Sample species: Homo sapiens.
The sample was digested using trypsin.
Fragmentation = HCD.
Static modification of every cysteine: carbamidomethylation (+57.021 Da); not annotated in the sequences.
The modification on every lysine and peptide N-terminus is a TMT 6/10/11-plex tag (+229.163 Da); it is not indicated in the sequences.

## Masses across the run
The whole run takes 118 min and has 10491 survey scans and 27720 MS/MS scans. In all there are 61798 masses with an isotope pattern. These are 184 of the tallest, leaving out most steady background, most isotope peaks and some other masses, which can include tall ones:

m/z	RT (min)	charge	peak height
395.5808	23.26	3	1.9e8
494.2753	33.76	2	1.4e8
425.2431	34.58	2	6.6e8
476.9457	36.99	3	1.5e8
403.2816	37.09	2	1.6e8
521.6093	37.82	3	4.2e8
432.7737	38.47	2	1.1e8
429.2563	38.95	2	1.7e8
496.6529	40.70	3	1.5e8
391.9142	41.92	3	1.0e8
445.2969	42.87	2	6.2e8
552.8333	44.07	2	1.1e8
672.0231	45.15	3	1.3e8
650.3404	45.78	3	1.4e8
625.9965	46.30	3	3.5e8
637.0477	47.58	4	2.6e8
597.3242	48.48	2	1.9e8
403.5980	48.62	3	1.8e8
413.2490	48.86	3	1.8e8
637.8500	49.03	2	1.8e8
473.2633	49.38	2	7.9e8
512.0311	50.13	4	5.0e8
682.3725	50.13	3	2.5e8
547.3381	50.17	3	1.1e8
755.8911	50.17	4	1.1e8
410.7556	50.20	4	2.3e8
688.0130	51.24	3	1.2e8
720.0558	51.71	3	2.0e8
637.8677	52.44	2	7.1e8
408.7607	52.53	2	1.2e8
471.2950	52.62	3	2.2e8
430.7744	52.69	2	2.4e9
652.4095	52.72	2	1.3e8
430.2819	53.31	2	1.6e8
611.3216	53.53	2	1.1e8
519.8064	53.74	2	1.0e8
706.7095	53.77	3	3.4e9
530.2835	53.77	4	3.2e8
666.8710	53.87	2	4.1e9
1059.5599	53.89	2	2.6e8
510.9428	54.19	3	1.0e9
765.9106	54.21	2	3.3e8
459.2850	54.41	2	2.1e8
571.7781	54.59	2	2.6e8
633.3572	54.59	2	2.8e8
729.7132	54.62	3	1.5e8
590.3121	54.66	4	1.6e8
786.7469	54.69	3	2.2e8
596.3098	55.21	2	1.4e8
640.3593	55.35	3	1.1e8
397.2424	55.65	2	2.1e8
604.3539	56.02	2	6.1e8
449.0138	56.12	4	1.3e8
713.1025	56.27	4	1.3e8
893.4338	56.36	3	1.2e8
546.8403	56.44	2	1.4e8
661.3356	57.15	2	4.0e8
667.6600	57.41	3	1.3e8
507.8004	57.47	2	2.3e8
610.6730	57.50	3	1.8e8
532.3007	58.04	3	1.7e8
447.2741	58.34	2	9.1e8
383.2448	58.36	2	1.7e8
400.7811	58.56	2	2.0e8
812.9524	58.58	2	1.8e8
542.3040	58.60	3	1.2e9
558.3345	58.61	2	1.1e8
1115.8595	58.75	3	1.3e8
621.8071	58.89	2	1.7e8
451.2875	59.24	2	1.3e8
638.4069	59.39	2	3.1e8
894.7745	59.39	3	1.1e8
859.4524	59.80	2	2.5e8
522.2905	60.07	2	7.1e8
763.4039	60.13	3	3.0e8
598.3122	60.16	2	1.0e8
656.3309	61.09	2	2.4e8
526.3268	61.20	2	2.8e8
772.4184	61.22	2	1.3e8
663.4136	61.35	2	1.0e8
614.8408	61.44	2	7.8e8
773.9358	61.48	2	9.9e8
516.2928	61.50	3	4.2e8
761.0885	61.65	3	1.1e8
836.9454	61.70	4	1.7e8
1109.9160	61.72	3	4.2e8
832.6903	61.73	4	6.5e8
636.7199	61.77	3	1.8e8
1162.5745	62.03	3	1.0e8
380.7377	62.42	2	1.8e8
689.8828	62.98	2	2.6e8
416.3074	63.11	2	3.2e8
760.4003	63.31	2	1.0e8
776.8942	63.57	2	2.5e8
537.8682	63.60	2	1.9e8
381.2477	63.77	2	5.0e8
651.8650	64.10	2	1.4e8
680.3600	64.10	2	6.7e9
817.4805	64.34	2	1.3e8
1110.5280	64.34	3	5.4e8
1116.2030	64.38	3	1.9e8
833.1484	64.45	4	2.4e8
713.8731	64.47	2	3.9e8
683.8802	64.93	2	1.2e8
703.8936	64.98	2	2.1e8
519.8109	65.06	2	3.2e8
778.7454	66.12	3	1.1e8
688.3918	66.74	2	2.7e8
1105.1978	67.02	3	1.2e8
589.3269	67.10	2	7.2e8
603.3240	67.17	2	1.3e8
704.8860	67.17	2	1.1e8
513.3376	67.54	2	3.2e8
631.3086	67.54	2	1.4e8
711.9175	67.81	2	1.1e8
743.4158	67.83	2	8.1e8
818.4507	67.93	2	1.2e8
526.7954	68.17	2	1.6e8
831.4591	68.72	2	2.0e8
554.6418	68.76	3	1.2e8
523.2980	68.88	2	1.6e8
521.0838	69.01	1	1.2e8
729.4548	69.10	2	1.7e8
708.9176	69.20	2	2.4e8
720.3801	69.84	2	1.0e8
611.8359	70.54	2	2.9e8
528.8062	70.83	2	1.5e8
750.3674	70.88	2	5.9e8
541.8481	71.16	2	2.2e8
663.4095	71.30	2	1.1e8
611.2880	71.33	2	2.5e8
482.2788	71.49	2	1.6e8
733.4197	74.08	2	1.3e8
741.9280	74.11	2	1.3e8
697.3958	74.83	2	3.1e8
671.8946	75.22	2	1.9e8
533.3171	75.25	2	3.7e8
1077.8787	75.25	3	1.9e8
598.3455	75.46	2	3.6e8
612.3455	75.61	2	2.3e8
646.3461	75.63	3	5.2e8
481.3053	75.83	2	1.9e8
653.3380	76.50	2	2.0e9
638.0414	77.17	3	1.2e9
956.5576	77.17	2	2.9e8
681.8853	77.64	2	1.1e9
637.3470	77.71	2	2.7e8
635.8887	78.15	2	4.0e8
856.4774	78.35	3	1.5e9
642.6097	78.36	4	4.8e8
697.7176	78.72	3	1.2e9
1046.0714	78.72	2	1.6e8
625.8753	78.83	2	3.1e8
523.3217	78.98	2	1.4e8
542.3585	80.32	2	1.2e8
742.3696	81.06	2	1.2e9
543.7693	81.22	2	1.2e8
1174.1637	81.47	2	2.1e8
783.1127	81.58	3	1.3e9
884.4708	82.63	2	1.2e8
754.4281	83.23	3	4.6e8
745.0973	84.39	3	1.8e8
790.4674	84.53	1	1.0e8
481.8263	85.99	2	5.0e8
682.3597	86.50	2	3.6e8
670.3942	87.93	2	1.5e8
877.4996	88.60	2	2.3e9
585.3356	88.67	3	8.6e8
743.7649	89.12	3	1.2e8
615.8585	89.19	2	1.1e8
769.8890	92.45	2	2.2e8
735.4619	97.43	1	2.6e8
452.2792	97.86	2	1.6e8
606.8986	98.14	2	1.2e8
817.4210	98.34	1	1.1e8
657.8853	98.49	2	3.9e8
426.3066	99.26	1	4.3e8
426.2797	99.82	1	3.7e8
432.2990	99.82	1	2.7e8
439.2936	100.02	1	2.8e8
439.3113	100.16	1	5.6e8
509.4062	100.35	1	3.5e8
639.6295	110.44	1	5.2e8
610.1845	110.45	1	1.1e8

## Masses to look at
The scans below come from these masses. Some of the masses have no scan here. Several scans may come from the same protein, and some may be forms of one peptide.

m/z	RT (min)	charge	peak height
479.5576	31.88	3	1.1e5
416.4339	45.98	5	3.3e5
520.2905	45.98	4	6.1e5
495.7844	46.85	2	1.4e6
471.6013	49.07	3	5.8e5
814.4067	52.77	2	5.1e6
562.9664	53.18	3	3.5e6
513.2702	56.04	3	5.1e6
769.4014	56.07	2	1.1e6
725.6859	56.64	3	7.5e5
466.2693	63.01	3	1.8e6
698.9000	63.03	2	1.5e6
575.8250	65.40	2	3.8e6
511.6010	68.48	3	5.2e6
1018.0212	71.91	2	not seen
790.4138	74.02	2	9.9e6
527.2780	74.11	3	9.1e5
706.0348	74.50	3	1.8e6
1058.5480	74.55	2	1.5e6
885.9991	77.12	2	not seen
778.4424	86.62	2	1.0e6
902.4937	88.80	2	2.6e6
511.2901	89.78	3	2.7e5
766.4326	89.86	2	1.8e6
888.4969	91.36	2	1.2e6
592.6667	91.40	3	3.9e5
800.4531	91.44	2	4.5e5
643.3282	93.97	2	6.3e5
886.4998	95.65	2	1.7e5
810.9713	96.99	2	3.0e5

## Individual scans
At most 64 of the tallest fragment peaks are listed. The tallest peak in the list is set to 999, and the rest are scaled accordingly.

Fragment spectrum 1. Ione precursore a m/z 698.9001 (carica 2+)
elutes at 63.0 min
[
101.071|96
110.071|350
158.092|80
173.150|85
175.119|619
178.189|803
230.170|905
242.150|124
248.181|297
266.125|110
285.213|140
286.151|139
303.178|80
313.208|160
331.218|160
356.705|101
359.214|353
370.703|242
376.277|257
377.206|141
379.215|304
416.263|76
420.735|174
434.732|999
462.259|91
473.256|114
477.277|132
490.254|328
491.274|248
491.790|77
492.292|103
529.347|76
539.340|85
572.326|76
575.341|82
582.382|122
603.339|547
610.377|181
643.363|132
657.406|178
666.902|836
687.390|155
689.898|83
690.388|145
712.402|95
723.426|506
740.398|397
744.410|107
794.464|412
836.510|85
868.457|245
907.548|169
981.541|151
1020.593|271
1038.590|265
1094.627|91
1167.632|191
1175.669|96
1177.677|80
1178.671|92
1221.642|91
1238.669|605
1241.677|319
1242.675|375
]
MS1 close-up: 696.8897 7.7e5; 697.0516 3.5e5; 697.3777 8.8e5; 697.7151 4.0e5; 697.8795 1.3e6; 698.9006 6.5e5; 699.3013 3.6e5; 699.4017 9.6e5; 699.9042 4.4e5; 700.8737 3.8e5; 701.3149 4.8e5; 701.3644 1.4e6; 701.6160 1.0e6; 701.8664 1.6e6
Top candidate: EMLHQIIQR
Est. probability: 0.99
Source protein: Tumor necrosis factor alpha-induced protein 8 (TNFAIP8, O95379)
Explained peaks: 101.071 imm Q; 110.071 imm H; 158.092 y1-NH3; 175.119 y1; 230.170 tag ion; 242.150 internal QI; 266.125 internal HQ; 286.151 y2-NH3; 303.178 y2; 331.218 a1; 359.214 b1; 370.703 b4++; 416.263 y3; 434.732 b5++; 462.259 a2; 490.254 b2; 491.274 b6++; 492.292 internal LHQI; 529.347 y4; 575.341 a3; 603.339 b3; 657.406 y5; 689.898 prec-H2O++; 690.388 prec-NH3++; 712.402 a4; 740.398 b4; 794.464 y6; 868.457 b5; 907.548 y7; 981.541 b6; 1038.590 y8; 1094.627 b7

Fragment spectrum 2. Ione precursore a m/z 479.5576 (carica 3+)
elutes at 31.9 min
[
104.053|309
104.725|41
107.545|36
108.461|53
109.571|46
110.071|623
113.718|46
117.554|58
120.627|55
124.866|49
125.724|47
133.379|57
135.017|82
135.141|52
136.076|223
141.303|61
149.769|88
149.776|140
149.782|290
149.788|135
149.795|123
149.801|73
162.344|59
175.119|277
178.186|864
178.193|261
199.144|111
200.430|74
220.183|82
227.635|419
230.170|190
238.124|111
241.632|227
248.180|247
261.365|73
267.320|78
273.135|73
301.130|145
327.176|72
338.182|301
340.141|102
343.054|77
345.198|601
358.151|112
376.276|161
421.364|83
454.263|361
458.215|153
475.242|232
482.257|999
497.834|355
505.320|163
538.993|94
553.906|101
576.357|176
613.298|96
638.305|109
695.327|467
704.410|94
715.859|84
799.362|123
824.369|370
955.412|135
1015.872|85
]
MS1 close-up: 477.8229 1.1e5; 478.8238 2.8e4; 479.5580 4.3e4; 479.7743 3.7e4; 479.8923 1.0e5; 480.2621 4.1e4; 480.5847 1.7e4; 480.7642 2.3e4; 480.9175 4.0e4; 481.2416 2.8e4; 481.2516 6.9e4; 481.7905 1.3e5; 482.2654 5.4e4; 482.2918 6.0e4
Top candidate: DHMEGYHYR
Est. probability: 0.99
Source protein: Trophoblast glycoprotein (TPBG, Q13641)
Explained peaks: 104.053 imm M; 110.071 imm H; 136.076 imm Y; 175.119 y1; 230.170 tag ion; 238.124 y3++; 241.632 b2++; 273.135 internal YH-CO; 301.130 internal YH; 338.182 y2; 345.198 b1; 358.151 internal GYH; 454.263 a2; 458.215 y3-NH3; 475.242 y3; 482.257 b2; 613.298 b3; 638.305 y4; 695.327 y5; 799.362 b5; 824.369 y6; 955.412 y7

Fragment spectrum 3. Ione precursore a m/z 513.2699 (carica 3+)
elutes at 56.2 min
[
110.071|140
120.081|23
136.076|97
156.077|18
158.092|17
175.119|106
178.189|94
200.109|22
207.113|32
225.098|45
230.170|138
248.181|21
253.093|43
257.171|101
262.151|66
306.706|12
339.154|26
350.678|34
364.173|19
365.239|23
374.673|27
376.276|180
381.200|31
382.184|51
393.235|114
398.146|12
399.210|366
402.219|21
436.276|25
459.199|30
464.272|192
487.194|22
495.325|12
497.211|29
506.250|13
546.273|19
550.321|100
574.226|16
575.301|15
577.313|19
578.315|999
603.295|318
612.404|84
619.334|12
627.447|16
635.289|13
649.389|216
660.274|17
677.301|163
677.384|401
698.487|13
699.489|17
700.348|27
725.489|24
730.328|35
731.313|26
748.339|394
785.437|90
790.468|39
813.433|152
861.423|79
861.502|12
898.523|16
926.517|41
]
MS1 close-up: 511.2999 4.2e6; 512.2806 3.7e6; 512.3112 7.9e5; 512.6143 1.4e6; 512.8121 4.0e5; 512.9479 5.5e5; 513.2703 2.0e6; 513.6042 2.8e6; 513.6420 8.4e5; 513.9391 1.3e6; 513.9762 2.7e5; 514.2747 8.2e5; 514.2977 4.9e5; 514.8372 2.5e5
Top candidate: YANVIAYDHSR
Est. probability: 0.99
Source protein: Receptor-type tyrosine-protein phosphatase F (PTPRF, P10586) (or a close relative)
Explained peaks: 110.071 imm H; 136.076 imm Y; 158.092 y1-NH3; 175.119 y1; 200.109 y3++; 225.098 internal HS; 230.170 tag ion; 253.093 internal DH; 262.151 y2; 339.154 y5++; 365.239 a1; 374.673 y6++; 381.200 y3-H2O; 382.184 y3-NH3; 393.235 b1; 399.210 y3; 436.276 a2; 464.272 b2; 487.194 internal AYDH; 497.211 y4-NH3; 550.321 a3; 578.315 b3; 649.389 a4; 660.274 y5-NH3; 677.301 y5; 677.384 b4; 730.328 y6-H2O; 731.313 y6-NH3; 748.339 y6; 790.468 b5; 861.423 y7; 861.502 b6
Probable second peptide in the scan: GDSGGPLIVHK [z=3] - 376.276 y1; 402.219 b2; 546.273 b4; 603.295 b5; 612.404 y3; 700.348 b6; 725.489 y4; 813.433 b7; 926.517 b8

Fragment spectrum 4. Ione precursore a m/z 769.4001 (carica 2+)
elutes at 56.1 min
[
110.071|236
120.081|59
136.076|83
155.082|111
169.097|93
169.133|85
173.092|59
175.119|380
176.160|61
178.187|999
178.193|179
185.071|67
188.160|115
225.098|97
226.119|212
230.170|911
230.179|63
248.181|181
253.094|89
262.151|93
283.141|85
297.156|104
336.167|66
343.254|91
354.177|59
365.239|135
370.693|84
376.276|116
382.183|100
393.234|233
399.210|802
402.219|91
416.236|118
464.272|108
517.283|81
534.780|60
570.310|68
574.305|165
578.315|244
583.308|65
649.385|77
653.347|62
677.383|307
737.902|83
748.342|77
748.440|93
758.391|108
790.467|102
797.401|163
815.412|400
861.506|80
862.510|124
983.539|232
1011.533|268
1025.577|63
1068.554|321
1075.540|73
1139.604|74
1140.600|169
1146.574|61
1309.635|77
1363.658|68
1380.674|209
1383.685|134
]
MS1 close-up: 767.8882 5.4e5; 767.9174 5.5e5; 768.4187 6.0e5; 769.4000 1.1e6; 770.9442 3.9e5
Same neutral mass as scan 3, in a different charge state and at about the same time. The peaks in common include scan 3's b3, b4, b5, b6, y1, y2, y3 and y6.
Top candidate: YANVIAYDHSR
Est. probability: 0.99
Source protein: Receptor-type tyrosine-protein phosphatase F (PTPRF, P10586) (or a close relative)
Explained peaks: 110.071 imm H; 136.076 imm Y; 175.119 y1; 230.170 tag ion; 262.151 y2; 365.239 a1; 382.183 y3-NH3; 393.234 b1; 399.210 y3; 464.272 b2; 578.315 b3; 649.385 a4; 677.383 b4; 748.342 y6; 790.467 b5; 861.506 b6; 1139.604 b8

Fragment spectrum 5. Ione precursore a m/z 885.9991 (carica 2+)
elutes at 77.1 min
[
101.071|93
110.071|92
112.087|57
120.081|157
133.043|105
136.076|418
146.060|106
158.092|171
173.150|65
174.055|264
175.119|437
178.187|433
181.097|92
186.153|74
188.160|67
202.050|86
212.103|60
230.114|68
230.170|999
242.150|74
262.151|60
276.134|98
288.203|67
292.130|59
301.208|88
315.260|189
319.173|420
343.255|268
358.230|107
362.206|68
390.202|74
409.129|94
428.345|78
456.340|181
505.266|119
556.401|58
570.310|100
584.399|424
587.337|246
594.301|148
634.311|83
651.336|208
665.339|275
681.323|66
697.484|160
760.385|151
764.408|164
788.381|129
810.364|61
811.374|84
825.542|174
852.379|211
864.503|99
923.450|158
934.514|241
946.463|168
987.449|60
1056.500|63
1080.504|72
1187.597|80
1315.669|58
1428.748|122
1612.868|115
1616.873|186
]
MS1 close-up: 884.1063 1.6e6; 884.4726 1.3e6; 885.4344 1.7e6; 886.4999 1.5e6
Top candidate: LLQIQPTQVSDSGR
Est. probability: 0.99
Source protein: Hemicentin-2 (HMCN2, Q8NDA2)
Explained peaks: 101.071 imm Q; 112.087 imm R-NH3; 158.092 y1-NH3; 175.119 y1; 230.170 tag ion; 315.260 a1; 319.173 y3; 343.255 b1; 428.345 a2; 456.340 b2; 556.401 a3; 584.399 b3; 594.301 y11++; 697.484 b4; 825.542 b5; 946.463 y9; 1187.597 y11; 1315.669 y12; 1428.748 y13

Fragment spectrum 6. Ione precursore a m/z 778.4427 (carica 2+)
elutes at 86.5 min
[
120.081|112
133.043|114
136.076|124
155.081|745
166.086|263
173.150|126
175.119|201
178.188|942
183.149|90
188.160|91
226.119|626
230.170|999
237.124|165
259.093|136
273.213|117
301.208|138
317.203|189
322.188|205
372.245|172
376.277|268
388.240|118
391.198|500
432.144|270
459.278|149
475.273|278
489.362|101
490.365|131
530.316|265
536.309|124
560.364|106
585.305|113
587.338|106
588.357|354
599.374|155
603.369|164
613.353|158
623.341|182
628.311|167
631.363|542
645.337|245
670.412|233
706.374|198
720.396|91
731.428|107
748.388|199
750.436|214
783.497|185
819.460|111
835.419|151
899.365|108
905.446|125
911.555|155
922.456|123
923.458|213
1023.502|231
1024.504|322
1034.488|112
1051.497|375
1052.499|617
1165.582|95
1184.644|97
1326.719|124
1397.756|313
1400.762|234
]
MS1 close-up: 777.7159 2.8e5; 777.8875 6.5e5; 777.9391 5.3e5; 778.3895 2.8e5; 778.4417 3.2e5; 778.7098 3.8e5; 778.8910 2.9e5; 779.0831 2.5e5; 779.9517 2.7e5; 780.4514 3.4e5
Top candidate: AALNALQPPEFR
Est. probability: 0.90
Source protein: Vacuolar ATPase assembly integral membrane protein VMA21 (VMA21, Q3ZAQ7)
Explained peaks: 120.081 imm F; 175.119 y1; 230.170 tag ion; 273.213 a1; 301.208 b1; 322.188 y2; 372.245 b2; 599.374 b4; 628.311 y5-NH3; 645.337 y5; 670.412 b5; 783.497 b6; 911.555 b7; 1184.644 y10

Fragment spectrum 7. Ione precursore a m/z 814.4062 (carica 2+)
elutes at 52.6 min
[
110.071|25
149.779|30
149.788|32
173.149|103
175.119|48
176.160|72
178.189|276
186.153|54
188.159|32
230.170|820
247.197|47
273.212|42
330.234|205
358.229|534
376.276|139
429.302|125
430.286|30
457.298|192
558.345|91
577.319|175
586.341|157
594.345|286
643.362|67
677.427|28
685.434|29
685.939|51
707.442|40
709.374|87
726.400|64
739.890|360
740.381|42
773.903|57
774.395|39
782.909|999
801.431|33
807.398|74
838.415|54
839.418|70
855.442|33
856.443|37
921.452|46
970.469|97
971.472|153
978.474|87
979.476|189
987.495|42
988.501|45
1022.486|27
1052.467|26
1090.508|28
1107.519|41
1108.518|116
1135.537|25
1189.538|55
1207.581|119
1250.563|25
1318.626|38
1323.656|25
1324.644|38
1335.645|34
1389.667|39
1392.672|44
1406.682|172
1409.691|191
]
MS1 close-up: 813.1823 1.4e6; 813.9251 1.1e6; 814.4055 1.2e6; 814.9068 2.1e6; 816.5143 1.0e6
Top candidate: QVEGM(+15.99)EDW(+31.99)K
Est. probability: 0.90
Source protein: Zinc-alpha-2-glycoprotein (AZGP1, P25311)
Explained peaks: 230.170 tag ion; 330.234 a1; 358.229 b1; 376.276 y1; 429.302 a2; 457.298 b2; 558.345 a3; 577.319 y2-NH3; 586.341 b3; 594.345 y2; 643.362 b4; 709.374 y3; 726.400 b5-CH4SO; 838.415 y4; 855.442 b6-CH4SO; 921.452 y5-CH4SO; 970.469 b7-CH4SO; 978.474 y6-CH4SO; 1107.519 y7-CH4SO

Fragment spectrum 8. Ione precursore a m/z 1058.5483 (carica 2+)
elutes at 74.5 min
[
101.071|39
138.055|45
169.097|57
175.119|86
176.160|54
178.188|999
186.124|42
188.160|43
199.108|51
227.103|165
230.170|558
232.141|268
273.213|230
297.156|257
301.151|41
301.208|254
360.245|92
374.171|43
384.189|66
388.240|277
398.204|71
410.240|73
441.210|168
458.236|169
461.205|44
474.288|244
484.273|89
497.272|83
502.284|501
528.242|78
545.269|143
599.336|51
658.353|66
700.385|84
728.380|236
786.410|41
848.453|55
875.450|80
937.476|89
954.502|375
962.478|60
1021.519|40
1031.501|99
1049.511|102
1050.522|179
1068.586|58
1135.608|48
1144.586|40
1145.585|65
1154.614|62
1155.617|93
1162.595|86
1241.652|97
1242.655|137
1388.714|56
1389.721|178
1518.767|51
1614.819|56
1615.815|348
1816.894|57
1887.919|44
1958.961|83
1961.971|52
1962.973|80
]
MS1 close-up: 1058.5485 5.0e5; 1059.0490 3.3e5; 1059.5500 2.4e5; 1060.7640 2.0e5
Top candidate: ASNPEFSSIPAQISPEGR
Est. probability: 0.99
Source protein: Talin-1 (TLN1, Q9Y490)
Explained peaks: 101.071 imm Q; 169.097 internal PA; 175.119 y1; 199.108 internal PE-CO; 227.103 internal PE; 230.170 tag ion; 232.141 y2; 273.213 a1; 297.156 internal PAQ; 301.208 b1; 360.245 a2; 374.171 internal PEF; 388.240 b2; 410.240 internal IPAQ; 441.210 y4-NH3; 458.236 y4; 461.205 internal PEFS; 474.288 a3; 484.273 b3-H2O; 497.272 internal PAQIS; 502.284 b3; 528.242 y5-NH3; 545.269 y5; 599.336 b4; 658.353 y6; 700.385 a5; 728.380 b5; 786.410 y7; 875.450 b6; 937.476 y9-NH3; 954.502 y9; 962.478 b7; 1021.519 a8; 1031.501 b8-H2O; 1049.511 b8; 1144.586 b9-H2O; 1154.614 y11; 1162.595 b9; 1241.652 y12; 1242.655 y12 iso1; 1388.714 y13; 1614.819 y15

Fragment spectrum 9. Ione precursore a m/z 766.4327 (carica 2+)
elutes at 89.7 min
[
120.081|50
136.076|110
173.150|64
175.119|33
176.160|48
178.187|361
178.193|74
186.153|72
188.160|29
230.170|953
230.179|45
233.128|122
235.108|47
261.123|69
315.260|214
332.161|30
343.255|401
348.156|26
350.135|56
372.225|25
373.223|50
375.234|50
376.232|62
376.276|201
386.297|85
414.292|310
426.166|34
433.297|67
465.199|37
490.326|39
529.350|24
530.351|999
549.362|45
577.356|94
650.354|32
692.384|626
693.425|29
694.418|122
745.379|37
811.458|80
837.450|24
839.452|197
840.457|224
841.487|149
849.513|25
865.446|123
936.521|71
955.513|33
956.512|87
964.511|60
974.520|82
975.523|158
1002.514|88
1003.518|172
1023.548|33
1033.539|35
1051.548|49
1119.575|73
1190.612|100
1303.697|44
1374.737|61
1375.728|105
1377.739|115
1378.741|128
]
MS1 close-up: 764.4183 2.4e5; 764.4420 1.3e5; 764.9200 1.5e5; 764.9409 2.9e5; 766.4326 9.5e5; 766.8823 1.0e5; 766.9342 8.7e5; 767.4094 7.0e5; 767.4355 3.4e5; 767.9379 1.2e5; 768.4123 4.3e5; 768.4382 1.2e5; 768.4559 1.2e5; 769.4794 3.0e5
Top candidate: LAYDFYPGK
Est. probability: 0.99
Source protein: Zinc-alpha-2-glycoprotein (AZGP1, P25311)
Explained peaks: 120.081 imm F; 136.076 imm Y; 230.170 tag ion; 233.128 internal YP-CO; 235.108 internal AY; 261.123 internal YP; 315.260 a1; 343.255 b1; 350.135 internal AYD; 376.276 y1; 386.297 a2; 414.292 b2; 426.166 internal YDF; 433.297 y2; 530.351 y3; 549.362 a3; 577.356 b3; 692.384 b4; 811.458 a5; 839.452 b5; 955.513 y6; 974.520 a6; 1002.514 b6

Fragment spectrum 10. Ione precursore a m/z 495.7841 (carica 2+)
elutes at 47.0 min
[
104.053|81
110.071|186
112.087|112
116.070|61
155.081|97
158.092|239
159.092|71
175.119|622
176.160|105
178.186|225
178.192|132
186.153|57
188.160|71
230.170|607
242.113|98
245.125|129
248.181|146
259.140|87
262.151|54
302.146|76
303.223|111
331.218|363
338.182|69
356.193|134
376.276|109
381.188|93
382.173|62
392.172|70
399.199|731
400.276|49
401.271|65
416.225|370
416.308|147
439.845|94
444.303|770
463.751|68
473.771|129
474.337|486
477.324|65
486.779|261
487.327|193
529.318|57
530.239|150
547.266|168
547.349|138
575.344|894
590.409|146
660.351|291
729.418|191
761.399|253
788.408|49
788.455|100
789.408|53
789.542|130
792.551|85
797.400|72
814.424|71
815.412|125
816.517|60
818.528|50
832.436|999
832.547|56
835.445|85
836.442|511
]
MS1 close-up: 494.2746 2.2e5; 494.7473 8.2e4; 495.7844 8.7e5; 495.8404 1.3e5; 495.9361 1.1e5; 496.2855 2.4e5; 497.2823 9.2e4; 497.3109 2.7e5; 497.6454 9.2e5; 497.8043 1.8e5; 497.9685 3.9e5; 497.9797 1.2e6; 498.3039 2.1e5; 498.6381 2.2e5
Top candidate: TIMPGSR
Est. probability: 0.98
Source protein: Four and a half LIM domains protein 5 (FHL5, Q5TD97)
Explained peaks: 104.053 imm M; 112.087 imm R-NH3; 155.081 internal PG; 158.092 y1-NH3; 175.119 y1; 230.170 tag ion; 242.113 internal PGS; 245.125 y2-NH3; 262.151 y2; 302.146 y3-NH3; 303.223 a1; 331.218 b1; 399.199 y4-NH3; 416.225 y4; 416.308 a2; 444.303 b2; 486.779 prec-H2O++; 530.239 y5-NH3; 547.266 y5; 547.349 a3; 575.344 b3; 660.351 y6; 729.418 b5

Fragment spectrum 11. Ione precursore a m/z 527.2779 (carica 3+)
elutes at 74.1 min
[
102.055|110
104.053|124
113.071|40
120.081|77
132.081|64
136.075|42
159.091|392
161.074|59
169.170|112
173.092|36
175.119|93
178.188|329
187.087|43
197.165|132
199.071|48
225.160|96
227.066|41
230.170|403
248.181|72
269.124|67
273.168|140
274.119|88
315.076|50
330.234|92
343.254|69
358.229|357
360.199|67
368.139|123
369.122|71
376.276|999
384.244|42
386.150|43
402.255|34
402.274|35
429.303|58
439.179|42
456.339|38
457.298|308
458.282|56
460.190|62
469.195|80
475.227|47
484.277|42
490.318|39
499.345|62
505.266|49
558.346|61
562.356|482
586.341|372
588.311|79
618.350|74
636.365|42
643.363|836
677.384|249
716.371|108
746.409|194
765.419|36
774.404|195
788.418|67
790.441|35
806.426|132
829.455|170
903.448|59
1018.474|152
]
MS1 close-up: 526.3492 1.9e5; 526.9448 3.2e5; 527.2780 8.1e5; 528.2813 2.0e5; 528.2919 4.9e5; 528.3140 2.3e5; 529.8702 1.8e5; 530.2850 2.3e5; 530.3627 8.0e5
Relative to scan 7, this peptide measures about 47.99 Da lighter. The peaks in common include scan 7's b1, b2, b3, b4 and y1.
Top candidate: QVEGMEDWK
Est. probability: 0.99
Source protein: Zinc-alpha-2-glycoprotein (AZGP1, P25311)
Explained peaks: 102.055 imm E; 104.053 imm M; 159.091 imm W; 230.170 tag ion; 273.168 y2-NH3++; 330.234 a1; 358.229 b1; 376.276 y1; 429.303 a2; 457.298 b2; 558.346 a3; 562.356 y2; 586.341 b3; 643.363 b4; 677.384 y3; 746.409 a5; 774.404 b5; 788.418 y4-H2O; 806.426 y4; 903.448 b6; 1018.474 b7

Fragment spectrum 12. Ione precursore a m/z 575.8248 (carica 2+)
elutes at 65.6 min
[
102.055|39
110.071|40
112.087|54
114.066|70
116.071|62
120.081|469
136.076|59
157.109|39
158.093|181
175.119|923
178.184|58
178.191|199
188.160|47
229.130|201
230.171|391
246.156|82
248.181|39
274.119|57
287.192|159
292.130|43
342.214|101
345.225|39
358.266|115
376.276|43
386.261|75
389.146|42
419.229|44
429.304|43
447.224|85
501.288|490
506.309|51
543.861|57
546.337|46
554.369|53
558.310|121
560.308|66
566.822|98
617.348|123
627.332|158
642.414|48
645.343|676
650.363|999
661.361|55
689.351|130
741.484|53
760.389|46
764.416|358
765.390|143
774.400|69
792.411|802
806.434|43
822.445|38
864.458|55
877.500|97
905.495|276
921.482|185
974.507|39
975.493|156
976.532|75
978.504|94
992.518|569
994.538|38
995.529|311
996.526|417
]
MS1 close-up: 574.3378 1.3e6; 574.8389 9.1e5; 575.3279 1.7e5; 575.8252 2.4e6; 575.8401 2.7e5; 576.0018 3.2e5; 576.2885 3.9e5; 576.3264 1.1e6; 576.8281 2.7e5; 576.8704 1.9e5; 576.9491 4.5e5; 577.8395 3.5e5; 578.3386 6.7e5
Top candidate: GVDGSFLAR
Est. probability: 0.99
Source protein: Tyrosine-protein phosphatase non-receptor type 11 (PTPN11, Q06124)
Explained peaks: 112.087 imm R-NH3; 120.081 imm F; 157.109 y1-H2O; 158.093 y1-NH3; 175.119 y1; 229.130 y2-NH3; 230.171 tag ion; 246.156 y2; 274.119 internal GSF-H2O; 287.192 b1; 292.130 internal GSF; 342.214 y3-NH3; 358.266 a2; 386.261 b2; 419.229 internal SFLA; 501.288 b3; 506.309 y4; 558.310 b4; 566.822 prec-H2O++; 617.348 a5; 627.332 b5-H2O; 645.343 b5; 650.363 y6; 764.416 a6; 765.390 y7; 774.400 b6-H2O; 792.411 b6; 864.458 y8; 877.500 a7; 905.495 b7; 976.532 b8

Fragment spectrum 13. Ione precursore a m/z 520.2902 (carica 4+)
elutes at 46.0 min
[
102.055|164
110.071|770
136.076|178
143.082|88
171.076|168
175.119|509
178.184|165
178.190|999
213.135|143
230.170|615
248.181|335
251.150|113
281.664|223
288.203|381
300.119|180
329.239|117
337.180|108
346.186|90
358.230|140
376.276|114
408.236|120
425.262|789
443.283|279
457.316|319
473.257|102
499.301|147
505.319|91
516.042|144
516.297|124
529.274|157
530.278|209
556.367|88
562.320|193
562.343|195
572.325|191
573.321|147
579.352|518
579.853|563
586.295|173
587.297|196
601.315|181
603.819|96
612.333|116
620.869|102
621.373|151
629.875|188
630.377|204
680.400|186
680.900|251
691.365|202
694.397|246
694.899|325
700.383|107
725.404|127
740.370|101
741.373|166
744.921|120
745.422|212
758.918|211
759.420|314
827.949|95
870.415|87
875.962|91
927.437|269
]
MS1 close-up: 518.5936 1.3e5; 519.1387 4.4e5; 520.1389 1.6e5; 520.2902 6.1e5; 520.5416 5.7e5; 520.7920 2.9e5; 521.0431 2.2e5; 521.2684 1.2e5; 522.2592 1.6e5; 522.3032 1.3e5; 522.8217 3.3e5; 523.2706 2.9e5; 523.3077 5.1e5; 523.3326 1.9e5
Top candidate: VGGIKEDTEEHHLR
Est. probability: 0.99
Source protein: Heterogeneous nuclear ribonucleoproteins A2/B1 (HNRNPA2B1, P22626) (or a close relative)
Explained peaks: 102.055 imm E; 110.071 imm H; 175.119 y1; 213.135 y3++; 230.170 tag ion; 251.150 internal HL; 281.664 y4++; 288.203 y2; 329.239 b1; 337.180 y5-H2O++; 346.186 y5++; 408.236 y3-NH3; 425.262 y3; 443.283 b3; 457.316 b5++; 556.367 b4; 562.320 y4; 579.352 b7++; 579.853 b7++ iso1; 620.869 b8-H2O++; 621.373 b8-H2O++ iso1; 629.875 b8++; 630.377 b8++ iso1; 691.365 y5; 694.397 b9++; 694.899 b9++ iso1; 758.918 b10++; 759.420 b10++ iso1

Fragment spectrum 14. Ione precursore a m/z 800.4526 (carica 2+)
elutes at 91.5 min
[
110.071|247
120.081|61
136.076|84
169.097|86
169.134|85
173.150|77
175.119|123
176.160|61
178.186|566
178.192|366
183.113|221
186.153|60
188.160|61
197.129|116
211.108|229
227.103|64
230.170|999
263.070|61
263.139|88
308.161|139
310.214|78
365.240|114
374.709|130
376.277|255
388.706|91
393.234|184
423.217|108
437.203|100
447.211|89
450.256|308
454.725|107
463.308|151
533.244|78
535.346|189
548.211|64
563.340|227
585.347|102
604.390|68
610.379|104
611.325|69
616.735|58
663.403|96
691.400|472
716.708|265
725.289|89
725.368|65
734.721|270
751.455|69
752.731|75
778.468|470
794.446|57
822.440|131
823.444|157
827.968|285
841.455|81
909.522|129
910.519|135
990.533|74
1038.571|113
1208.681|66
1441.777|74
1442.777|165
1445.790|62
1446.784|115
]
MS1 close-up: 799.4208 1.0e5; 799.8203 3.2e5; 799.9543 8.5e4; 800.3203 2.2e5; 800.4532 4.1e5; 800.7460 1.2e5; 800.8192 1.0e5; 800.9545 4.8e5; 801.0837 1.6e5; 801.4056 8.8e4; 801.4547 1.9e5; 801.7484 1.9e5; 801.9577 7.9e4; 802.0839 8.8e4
Top candidate: YGIQMPAFSK
Est. probability: 0.99
Source protein: Ras GTPase-activating-like protein IQGAP1 (IQGAP1, P46940)
Explained peaks: 120.081 imm F; 136.076 imm Y; 230.170 tag ion; 365.240 a1; 376.277 y1; 393.234 b1; 447.211 internal MPAF; 450.256 b2; 463.308 y2; 535.346 a3; 563.340 b3; 610.379 y3; 663.403 y4-H2O; 691.400 b4; 778.468 y5; 794.446 a5; 822.440 b5; 990.533 b7

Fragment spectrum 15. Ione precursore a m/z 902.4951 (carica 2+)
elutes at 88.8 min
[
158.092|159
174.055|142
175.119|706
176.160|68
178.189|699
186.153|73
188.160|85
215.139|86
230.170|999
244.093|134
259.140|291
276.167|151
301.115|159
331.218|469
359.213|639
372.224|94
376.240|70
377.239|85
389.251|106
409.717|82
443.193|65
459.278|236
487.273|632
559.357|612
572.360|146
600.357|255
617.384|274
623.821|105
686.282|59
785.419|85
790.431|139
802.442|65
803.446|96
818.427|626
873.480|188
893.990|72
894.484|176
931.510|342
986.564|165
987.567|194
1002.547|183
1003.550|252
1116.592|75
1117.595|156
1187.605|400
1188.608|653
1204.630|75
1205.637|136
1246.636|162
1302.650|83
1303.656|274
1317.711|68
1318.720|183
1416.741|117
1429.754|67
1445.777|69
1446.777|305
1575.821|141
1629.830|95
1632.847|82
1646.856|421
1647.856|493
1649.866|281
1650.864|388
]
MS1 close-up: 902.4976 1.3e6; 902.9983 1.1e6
Top candidate: EQLW(+31.99)LANEGLITR
Est. probability: 0.90
Source protein: Ras GTPase-activating-like protein IQGAP1 (IQGAP1, P46940)
Explained peaks: 158.092 y1-NH3; 175.119 y1; 215.139 internal IT; 230.170 tag ion; 244.093 internal NE; 259.140 y2-NH3; 276.167 y2; 301.115 internal NEG; 331.218 a1; 359.213 b1; 372.224 y3-NH3; 389.251 y3; 459.278 a2; 487.273 b2; 559.357 y5; 572.360 a3; 600.357 b3; 785.419 y7-NH3; 790.431 a4; 802.442 y7; 818.427 b4; 873.480 y8; 893.990 prec-NH3++; 931.510 b5; 986.564 y9; 987.567 y9 iso1; 1002.547 b6; 1116.592 b7; 1187.605 y10-NH3; 1204.630 y10; 1302.650 b9; 1317.711 y11; 1445.777 y12

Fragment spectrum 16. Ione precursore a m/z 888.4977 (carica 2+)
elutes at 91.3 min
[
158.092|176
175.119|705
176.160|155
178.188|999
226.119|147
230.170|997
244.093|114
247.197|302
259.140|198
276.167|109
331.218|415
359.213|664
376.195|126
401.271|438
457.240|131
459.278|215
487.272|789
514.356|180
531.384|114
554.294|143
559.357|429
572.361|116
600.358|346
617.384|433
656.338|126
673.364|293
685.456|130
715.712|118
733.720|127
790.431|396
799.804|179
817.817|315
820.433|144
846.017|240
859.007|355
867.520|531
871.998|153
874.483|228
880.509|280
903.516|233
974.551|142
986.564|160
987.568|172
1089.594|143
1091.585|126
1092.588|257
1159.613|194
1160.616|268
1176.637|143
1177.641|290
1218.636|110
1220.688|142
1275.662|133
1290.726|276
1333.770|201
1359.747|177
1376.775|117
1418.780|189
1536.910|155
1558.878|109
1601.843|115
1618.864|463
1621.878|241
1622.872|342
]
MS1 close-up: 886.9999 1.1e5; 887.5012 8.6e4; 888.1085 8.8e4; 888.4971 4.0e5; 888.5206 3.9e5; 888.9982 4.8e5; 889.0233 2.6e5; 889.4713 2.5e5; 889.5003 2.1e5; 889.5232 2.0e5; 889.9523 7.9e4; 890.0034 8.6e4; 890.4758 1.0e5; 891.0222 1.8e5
Relative to scan 15, this peptide measures about 27.99 Da lighter. Recurring here: scan 15's b1, b2, b3, y1, y2, y5 and y9. Moved by the same mass: scan 15's b4 to 790.431, b5 to 903.516, b6 to 974.551, y10 to 1176.637.
Top candidate: EQLW(+3.99)LANEGLITR
Est. probability: 0.90
Source protein: Ras GTPase-activating-like protein IQGAP1 (IQGAP1, P46940)
Explained peaks: 158.092 y1-NH3; 175.119 y1; 230.170 tag ion; 259.140 y2-NH3; 276.167 y2; 331.218 a1; 359.213 b1; 459.278 a2; 487.272 b2; 559.357 y5; 572.361 a3; 600.358 b3; 790.431 b4; 903.516 b5; 974.551 b6; 986.564 y9; 987.568 y9 iso1; 1159.613 y10-NH3; 1160.616 y10-NH3 iso1; 1176.637 y10

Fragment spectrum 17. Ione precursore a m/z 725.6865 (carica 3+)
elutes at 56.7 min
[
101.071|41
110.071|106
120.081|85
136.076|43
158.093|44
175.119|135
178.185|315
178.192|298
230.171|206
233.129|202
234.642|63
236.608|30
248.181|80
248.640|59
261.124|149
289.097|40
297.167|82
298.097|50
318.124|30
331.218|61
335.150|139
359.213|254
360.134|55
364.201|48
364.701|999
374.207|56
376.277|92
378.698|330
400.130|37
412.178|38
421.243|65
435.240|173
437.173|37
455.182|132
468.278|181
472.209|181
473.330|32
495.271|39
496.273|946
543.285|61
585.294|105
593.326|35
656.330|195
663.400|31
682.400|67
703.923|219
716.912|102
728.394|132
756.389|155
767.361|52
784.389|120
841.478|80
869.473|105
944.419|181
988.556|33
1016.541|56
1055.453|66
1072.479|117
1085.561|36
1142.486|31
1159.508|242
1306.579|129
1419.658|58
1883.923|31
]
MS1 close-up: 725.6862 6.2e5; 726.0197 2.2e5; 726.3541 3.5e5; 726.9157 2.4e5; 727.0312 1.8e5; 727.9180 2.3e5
Top candidate: EHPYLFSQCQAIHCR
Est. probability: 0.99
Source protein: Leukotriene A-4 hydrolase (LTA4H, P09960)
Explained peaks: 101.071 imm Q; 110.071 imm H; 120.081 imm F; 136.076 imm Y; 158.093 y1-NH3; 175.119 y1; 230.171 tag ion; 233.129 internal PY-CO; 236.608 y3++; 248.640 b2++; 261.124 internal PY; 289.097 internal QC; 297.167 b3++; 298.097 internal HC; 318.124 y2-NH3; 331.218 a1; 335.150 y2; 359.213 b1; 360.134 internal CQA; 374.207 internal PYL; 378.698 b4++; 435.240 b5++; 455.182 y3-NH3; 468.278 a2; 472.209 y3; 496.273 b2; 543.285 b7-H2O++; 585.294 y4; 593.326 b3; 656.330 y5; 728.394 a4; 756.389 b4; 767.361 y6-NH3; 784.389 y6; 841.478 a5; 869.473 b5; 944.419 y7; 1016.541 b6; 1055.453 y8-NH3; 1072.479 y8; 1085.561 b7-H2O; 1142.486 y9-NH3; 1159.508 y9; 1306.579 y10; 1419.658 y11

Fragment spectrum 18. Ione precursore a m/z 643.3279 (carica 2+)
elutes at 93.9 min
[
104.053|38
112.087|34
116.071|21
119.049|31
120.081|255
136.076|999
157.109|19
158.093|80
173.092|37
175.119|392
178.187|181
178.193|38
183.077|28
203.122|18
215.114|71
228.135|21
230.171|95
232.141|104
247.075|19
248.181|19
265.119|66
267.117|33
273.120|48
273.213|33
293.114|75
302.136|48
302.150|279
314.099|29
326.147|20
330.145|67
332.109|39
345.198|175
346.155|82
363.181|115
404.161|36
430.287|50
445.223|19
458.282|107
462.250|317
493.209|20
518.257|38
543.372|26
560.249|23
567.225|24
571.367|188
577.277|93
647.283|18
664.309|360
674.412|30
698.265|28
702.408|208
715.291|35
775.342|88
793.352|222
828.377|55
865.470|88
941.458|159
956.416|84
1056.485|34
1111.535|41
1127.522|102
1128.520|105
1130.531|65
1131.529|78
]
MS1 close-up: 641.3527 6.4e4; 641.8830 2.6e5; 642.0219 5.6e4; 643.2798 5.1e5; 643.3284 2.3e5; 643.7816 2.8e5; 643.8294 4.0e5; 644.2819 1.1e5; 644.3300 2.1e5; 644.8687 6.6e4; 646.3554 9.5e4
Top candidate: DILMYMDR
Est. probability: 0.99
Source protein: Cullin-3 (CUL3, Q13618)
Explained peaks: 104.053 imm M; 112.087 imm R-NH3; 136.076 imm Y; 157.109 y1-H2O; 158.093 y1-NH3; 175.119 y1; 230.171 tag ion; 247.075 internal MD; 273.120 y2-NH3; 345.198 b1; 404.161 y3-NH3; 430.287 a2; 458.282 b2; 543.372 a3; 567.225 y4-NH3; 571.367 b3; 674.412 a4; 698.265 y5-NH3; 702.408 b4; 715.291 y5; 828.377 y6; 865.470 b5; 941.458 y7; 1111.535 b7

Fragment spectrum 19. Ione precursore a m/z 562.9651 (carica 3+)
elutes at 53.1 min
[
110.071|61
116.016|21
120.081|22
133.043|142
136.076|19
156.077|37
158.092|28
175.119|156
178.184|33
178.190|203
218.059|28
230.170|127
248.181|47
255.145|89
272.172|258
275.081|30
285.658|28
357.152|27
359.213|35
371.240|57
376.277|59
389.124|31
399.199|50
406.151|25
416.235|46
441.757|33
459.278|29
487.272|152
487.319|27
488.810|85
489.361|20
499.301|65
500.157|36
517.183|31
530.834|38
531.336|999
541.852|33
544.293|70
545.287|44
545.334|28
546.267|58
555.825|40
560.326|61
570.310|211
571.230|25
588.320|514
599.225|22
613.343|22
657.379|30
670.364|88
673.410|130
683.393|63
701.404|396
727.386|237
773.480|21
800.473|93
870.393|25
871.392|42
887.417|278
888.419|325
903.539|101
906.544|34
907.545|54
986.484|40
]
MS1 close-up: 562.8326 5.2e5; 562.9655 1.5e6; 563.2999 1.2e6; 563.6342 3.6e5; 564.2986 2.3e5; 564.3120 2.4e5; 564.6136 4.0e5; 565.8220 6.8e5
Top candidate: EGATLVCGGNQVPR
Est. probability: 0.99
Source protein: Cytosolic 10-formyltetrahydrofolate dehydrogenase (ALDH1L1, O75891)
Explained peaks: 133.043 imm C(cam); 158.092 y1-NH3; 175.119 y1; 218.059 internal CG; 230.170 tag ion; 255.145 y2-NH3; 272.172 y2; 275.081 internal CGG; 357.152 internal GGNQ; 359.213 b1; 371.240 y3; 389.124 internal CGGN; 399.199 internal GNQV; 416.235 b2; 459.278 a3; 487.272 b3; 499.301 y4; 560.326 a4; 570.310 b4-H2O; 588.320 b4; 613.343 y5; 670.364 y6; 673.410 a5; 683.393 b5-H2O; 701.404 b5; 727.386 y7; 800.473 b6; 870.393 y8-NH3; 887.417 y8; 986.484 y9

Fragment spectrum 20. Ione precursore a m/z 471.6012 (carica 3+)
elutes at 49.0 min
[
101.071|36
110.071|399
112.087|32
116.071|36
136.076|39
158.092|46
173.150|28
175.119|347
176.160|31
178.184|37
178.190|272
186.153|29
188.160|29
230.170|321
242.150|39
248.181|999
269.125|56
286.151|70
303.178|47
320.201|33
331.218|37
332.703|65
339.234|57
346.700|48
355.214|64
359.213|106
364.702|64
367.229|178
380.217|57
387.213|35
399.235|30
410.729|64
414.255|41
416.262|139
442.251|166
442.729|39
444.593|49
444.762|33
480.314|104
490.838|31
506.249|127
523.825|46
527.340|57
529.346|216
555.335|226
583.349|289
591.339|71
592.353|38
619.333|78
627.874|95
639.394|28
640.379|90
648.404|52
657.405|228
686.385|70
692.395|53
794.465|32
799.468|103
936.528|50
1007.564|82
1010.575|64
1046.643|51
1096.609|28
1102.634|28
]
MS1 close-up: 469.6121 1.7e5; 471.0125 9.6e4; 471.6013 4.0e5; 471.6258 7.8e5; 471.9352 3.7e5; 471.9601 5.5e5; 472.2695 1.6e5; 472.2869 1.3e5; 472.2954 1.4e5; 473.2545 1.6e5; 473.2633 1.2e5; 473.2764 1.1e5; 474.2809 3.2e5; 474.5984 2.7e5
Against scan 1, the neutral mass is about 16.00 Da heavier. Shared peaks include scan 1's b1, y1, y2, y3, y4, y5 and y6. Shifted by that mass, divided by the ion's charge: scan 1's b2 to 506.249, b3 to 619.333, b5++ to 442.729.
Top candidate: EM(+15.99)LHQIIQR
Est. probability: 0.99
Source protein: Tumor necrosis factor alpha-induced protein 8 (TNFAIP8, O95379)
Explained peaks: 101.071 imm Q; 110.071 imm H; 112.087 imm R-NH3; 158.092 y1-NH3; 175.119 y1; 230.170 tag ion; 286.151 y2-NH3; 303.178 y2; 331.218 a1; 359.213 b1; 399.235 y3-NH3; 416.262 y3; 442.251 b2-CH4SO; 442.729 b5++; 506.249 b2; 529.346 y4; 555.335 b3-CH4SO; 591.339 a3; 619.333 b3; 640.379 y5-NH3; 657.405 y5; 692.395 b4-CH4SO; 794.465 y6

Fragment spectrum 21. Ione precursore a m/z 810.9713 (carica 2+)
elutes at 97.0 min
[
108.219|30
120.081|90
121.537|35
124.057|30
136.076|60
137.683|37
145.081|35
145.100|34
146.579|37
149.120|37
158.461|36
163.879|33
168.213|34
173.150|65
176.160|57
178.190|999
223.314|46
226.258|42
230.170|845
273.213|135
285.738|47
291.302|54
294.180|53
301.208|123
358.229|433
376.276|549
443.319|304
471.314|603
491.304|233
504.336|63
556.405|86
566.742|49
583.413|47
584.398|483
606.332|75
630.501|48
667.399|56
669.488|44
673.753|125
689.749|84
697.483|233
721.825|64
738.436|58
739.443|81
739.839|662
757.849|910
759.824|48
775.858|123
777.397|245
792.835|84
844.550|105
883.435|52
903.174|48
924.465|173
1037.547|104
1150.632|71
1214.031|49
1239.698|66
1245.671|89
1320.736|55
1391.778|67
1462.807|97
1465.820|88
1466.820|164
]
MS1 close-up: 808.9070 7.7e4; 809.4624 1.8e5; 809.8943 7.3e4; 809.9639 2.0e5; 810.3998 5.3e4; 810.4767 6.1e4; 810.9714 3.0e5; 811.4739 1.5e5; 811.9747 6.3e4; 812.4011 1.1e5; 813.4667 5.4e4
Top candidate: AGLILFGNDDK
Est. probability: 0.99
Source protein: Cytosolic 10-formyltetrahydrofolate dehydrogenase (ALDH1L1, O75891)
Explained peaks: 120.081 imm F; 230.170 tag ion; 273.213 a1; 301.208 b1; 358.229 b2; 376.276 y1; 443.319 a3; 471.314 b3; 491.304 y2; 556.405 a4; 584.398 b4; 606.332 y3; 669.488 a5; 697.483 b5; 777.397 y5; 844.550 b6; 924.465 y6; 1037.547 y7; 1150.632 y8; 1245.671 b10; 1320.736 y10

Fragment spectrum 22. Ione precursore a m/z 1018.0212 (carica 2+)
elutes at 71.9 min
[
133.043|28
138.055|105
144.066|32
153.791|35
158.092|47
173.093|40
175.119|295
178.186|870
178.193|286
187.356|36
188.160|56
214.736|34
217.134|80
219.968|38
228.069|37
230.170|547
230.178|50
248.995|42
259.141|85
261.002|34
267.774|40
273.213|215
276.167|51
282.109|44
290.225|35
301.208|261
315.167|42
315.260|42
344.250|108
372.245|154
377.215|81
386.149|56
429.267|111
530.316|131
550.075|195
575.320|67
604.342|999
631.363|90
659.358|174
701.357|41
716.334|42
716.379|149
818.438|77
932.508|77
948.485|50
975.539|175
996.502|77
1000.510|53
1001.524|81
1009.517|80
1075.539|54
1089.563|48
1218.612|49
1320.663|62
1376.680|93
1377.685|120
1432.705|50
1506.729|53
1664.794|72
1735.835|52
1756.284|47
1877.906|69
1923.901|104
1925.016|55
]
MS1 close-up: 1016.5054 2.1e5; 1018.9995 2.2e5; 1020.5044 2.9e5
Top candidate: AAGTEGPFQEVDGVATTR
Est. probability: 0.99
Source protein: Receptor-type tyrosine-protein phosphatase F (PTPRF, P10586)
Explained peaks: 158.092 y1-NH3; 173.093 internal AT; 175.119 y1; 230.170 tag ion; 259.141 y2-NH3; 273.213 a1; 276.167 y2; 301.208 b1; 344.250 a2; 372.245 b2; 377.215 y3; 429.267 b3; 530.316 b4; 604.342 y6; 631.363 a5; 659.358 b5; 701.357 y7-H2O; 716.379 b6; 818.438 y8; 1075.539 y10; 1376.680 y13; 1377.685 y13 iso1

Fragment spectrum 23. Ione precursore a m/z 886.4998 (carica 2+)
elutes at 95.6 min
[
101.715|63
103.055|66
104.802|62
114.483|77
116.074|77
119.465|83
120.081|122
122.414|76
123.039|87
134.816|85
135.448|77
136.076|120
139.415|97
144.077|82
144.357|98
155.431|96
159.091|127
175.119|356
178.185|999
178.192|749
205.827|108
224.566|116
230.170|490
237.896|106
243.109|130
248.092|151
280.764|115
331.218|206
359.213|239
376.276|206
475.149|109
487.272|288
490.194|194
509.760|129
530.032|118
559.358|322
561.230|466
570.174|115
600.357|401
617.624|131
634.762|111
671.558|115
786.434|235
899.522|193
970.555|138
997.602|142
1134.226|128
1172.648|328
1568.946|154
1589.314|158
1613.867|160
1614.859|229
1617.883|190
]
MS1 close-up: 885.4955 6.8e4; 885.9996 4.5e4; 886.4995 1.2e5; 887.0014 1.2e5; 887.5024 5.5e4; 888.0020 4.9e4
Compared with scan 16, the neutral mass is about 4.00 Da lighter. The peaks in common include that scan's b1, b2, b3, y1 and y5. Shifted by that mass: scan 16's b4 to 786.434, b5 to 899.522, b6 to 970.555, y10 to 1172.648.
Top candidate: EQLWLANEGLITR
Est. probability: 0.99
Source protein: Ras GTPase-activating-like protein IQGAP1 (IQGAP1, P46940)
Explained peaks: 159.091 imm W; 175.119 y1; 230.170 tag ion; 331.218 a1; 359.213 b1; 487.272 b2; 559.358 y5; 600.357 b3; 786.434 b4; 899.522 b5; 970.555 b6; 1172.648 y10

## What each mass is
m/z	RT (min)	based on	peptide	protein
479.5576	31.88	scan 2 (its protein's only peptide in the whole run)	DHMEGYHYR	TPBG (rests on one peptide)
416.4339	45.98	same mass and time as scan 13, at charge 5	VGGIKEDTEEHHLR	HNRNPA2B1 (or a close relative)
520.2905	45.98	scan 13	VGGIKEDTEEHHLR	HNRNPA2B1 (or a close relative)
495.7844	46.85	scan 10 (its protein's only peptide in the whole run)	TIMPGSR	FHL5 (rests on one peptide)
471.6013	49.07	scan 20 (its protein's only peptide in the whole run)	EM(+15.99)LHQIIQR	TNFAIP8 (rests on one peptide)
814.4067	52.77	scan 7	QVEGM(+15.99)EDW(+31.99)K	AZGP1
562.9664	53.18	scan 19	EGATLVCGGNQVPR	ALDH1L1
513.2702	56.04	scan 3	YANVIAYDHSR	PTPRF (or a close relative)
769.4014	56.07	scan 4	YANVIAYDHSR	PTPRF (or a close relative)
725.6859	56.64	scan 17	EHPYLFSQCQAIHCR	LTA4H
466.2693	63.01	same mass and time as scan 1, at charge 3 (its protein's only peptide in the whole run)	EMLHQIIQR	TNFAIP8 (rests on one peptide)
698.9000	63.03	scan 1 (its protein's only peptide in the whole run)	EMLHQIIQR	TNFAIP8 (rests on one peptide)
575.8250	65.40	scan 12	GVDGSFLAR	PTPN11
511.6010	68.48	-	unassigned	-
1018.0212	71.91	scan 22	AAGTEGPFQEVDGVATTR	PTPRF
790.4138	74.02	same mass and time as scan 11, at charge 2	QVEGMEDWK	AZGP1
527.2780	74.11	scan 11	QVEGMEDWK	AZGP1
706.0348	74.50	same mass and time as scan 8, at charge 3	ASNPEFSSIPAQISPEGR	TLN1
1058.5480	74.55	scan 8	ASNPEFSSIPAQISPEGR	TLN1
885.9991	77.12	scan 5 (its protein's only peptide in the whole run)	LLQIQPTQVSDSGR	HMCN2 (rests on one peptide)
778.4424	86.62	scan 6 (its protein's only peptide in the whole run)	AALNALQPPEFR	VMA21 (rests on one peptide)
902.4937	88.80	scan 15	EQLW(+31.99)LANEGLITR	IQGAP1
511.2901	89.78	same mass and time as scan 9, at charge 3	LAYDFYPGK	AZGP1
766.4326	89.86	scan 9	LAYDFYPGK	AZGP1
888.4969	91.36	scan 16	EQLW(+3.99)LANEGLITR	IQGAP1
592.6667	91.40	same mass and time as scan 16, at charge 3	EQLW(+3.99)LANEGLITR	IQGAP1
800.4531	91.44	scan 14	YGIQMPAFSK	IQGAP1
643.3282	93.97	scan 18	DILMYMDR	CUL3
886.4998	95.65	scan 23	EQLWLANEGLITR	IQGAP1
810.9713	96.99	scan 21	AGLILFGNDDK	ALDH1L1

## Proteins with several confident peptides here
- Scans 3, 4 and 22: 2 peptides of Receptor-type tyrosine-protein phosphatase F (PTPRF, P10586). These scans cover residues 356-373 and 1381-1391 of its 1907 residues. 1 of the peptides could also come from a close relative.
- Scans 7, 9 and 11: 2 peptides of Zinc-alpha-2-glycoprotein (AZGP1, P25311). These scans cover residues 76-84 and 226-234 of its 298 residues.
- Scans 14, 15, 16 and 23: 2 peptides of Ras GTPase-activating-like protein IQGAP1 (IQGAP1, P46940). These scans cover residues 192-201 and 739-751 of its 1657 residues.
- Scans 19 and 21: 2 peptides of Cytosolic 10-formyltetrahydrofolate dehydrogenase (ALDH1L1, O75891). These scans cover residues 275-285 and 768-781 of its 902 residues.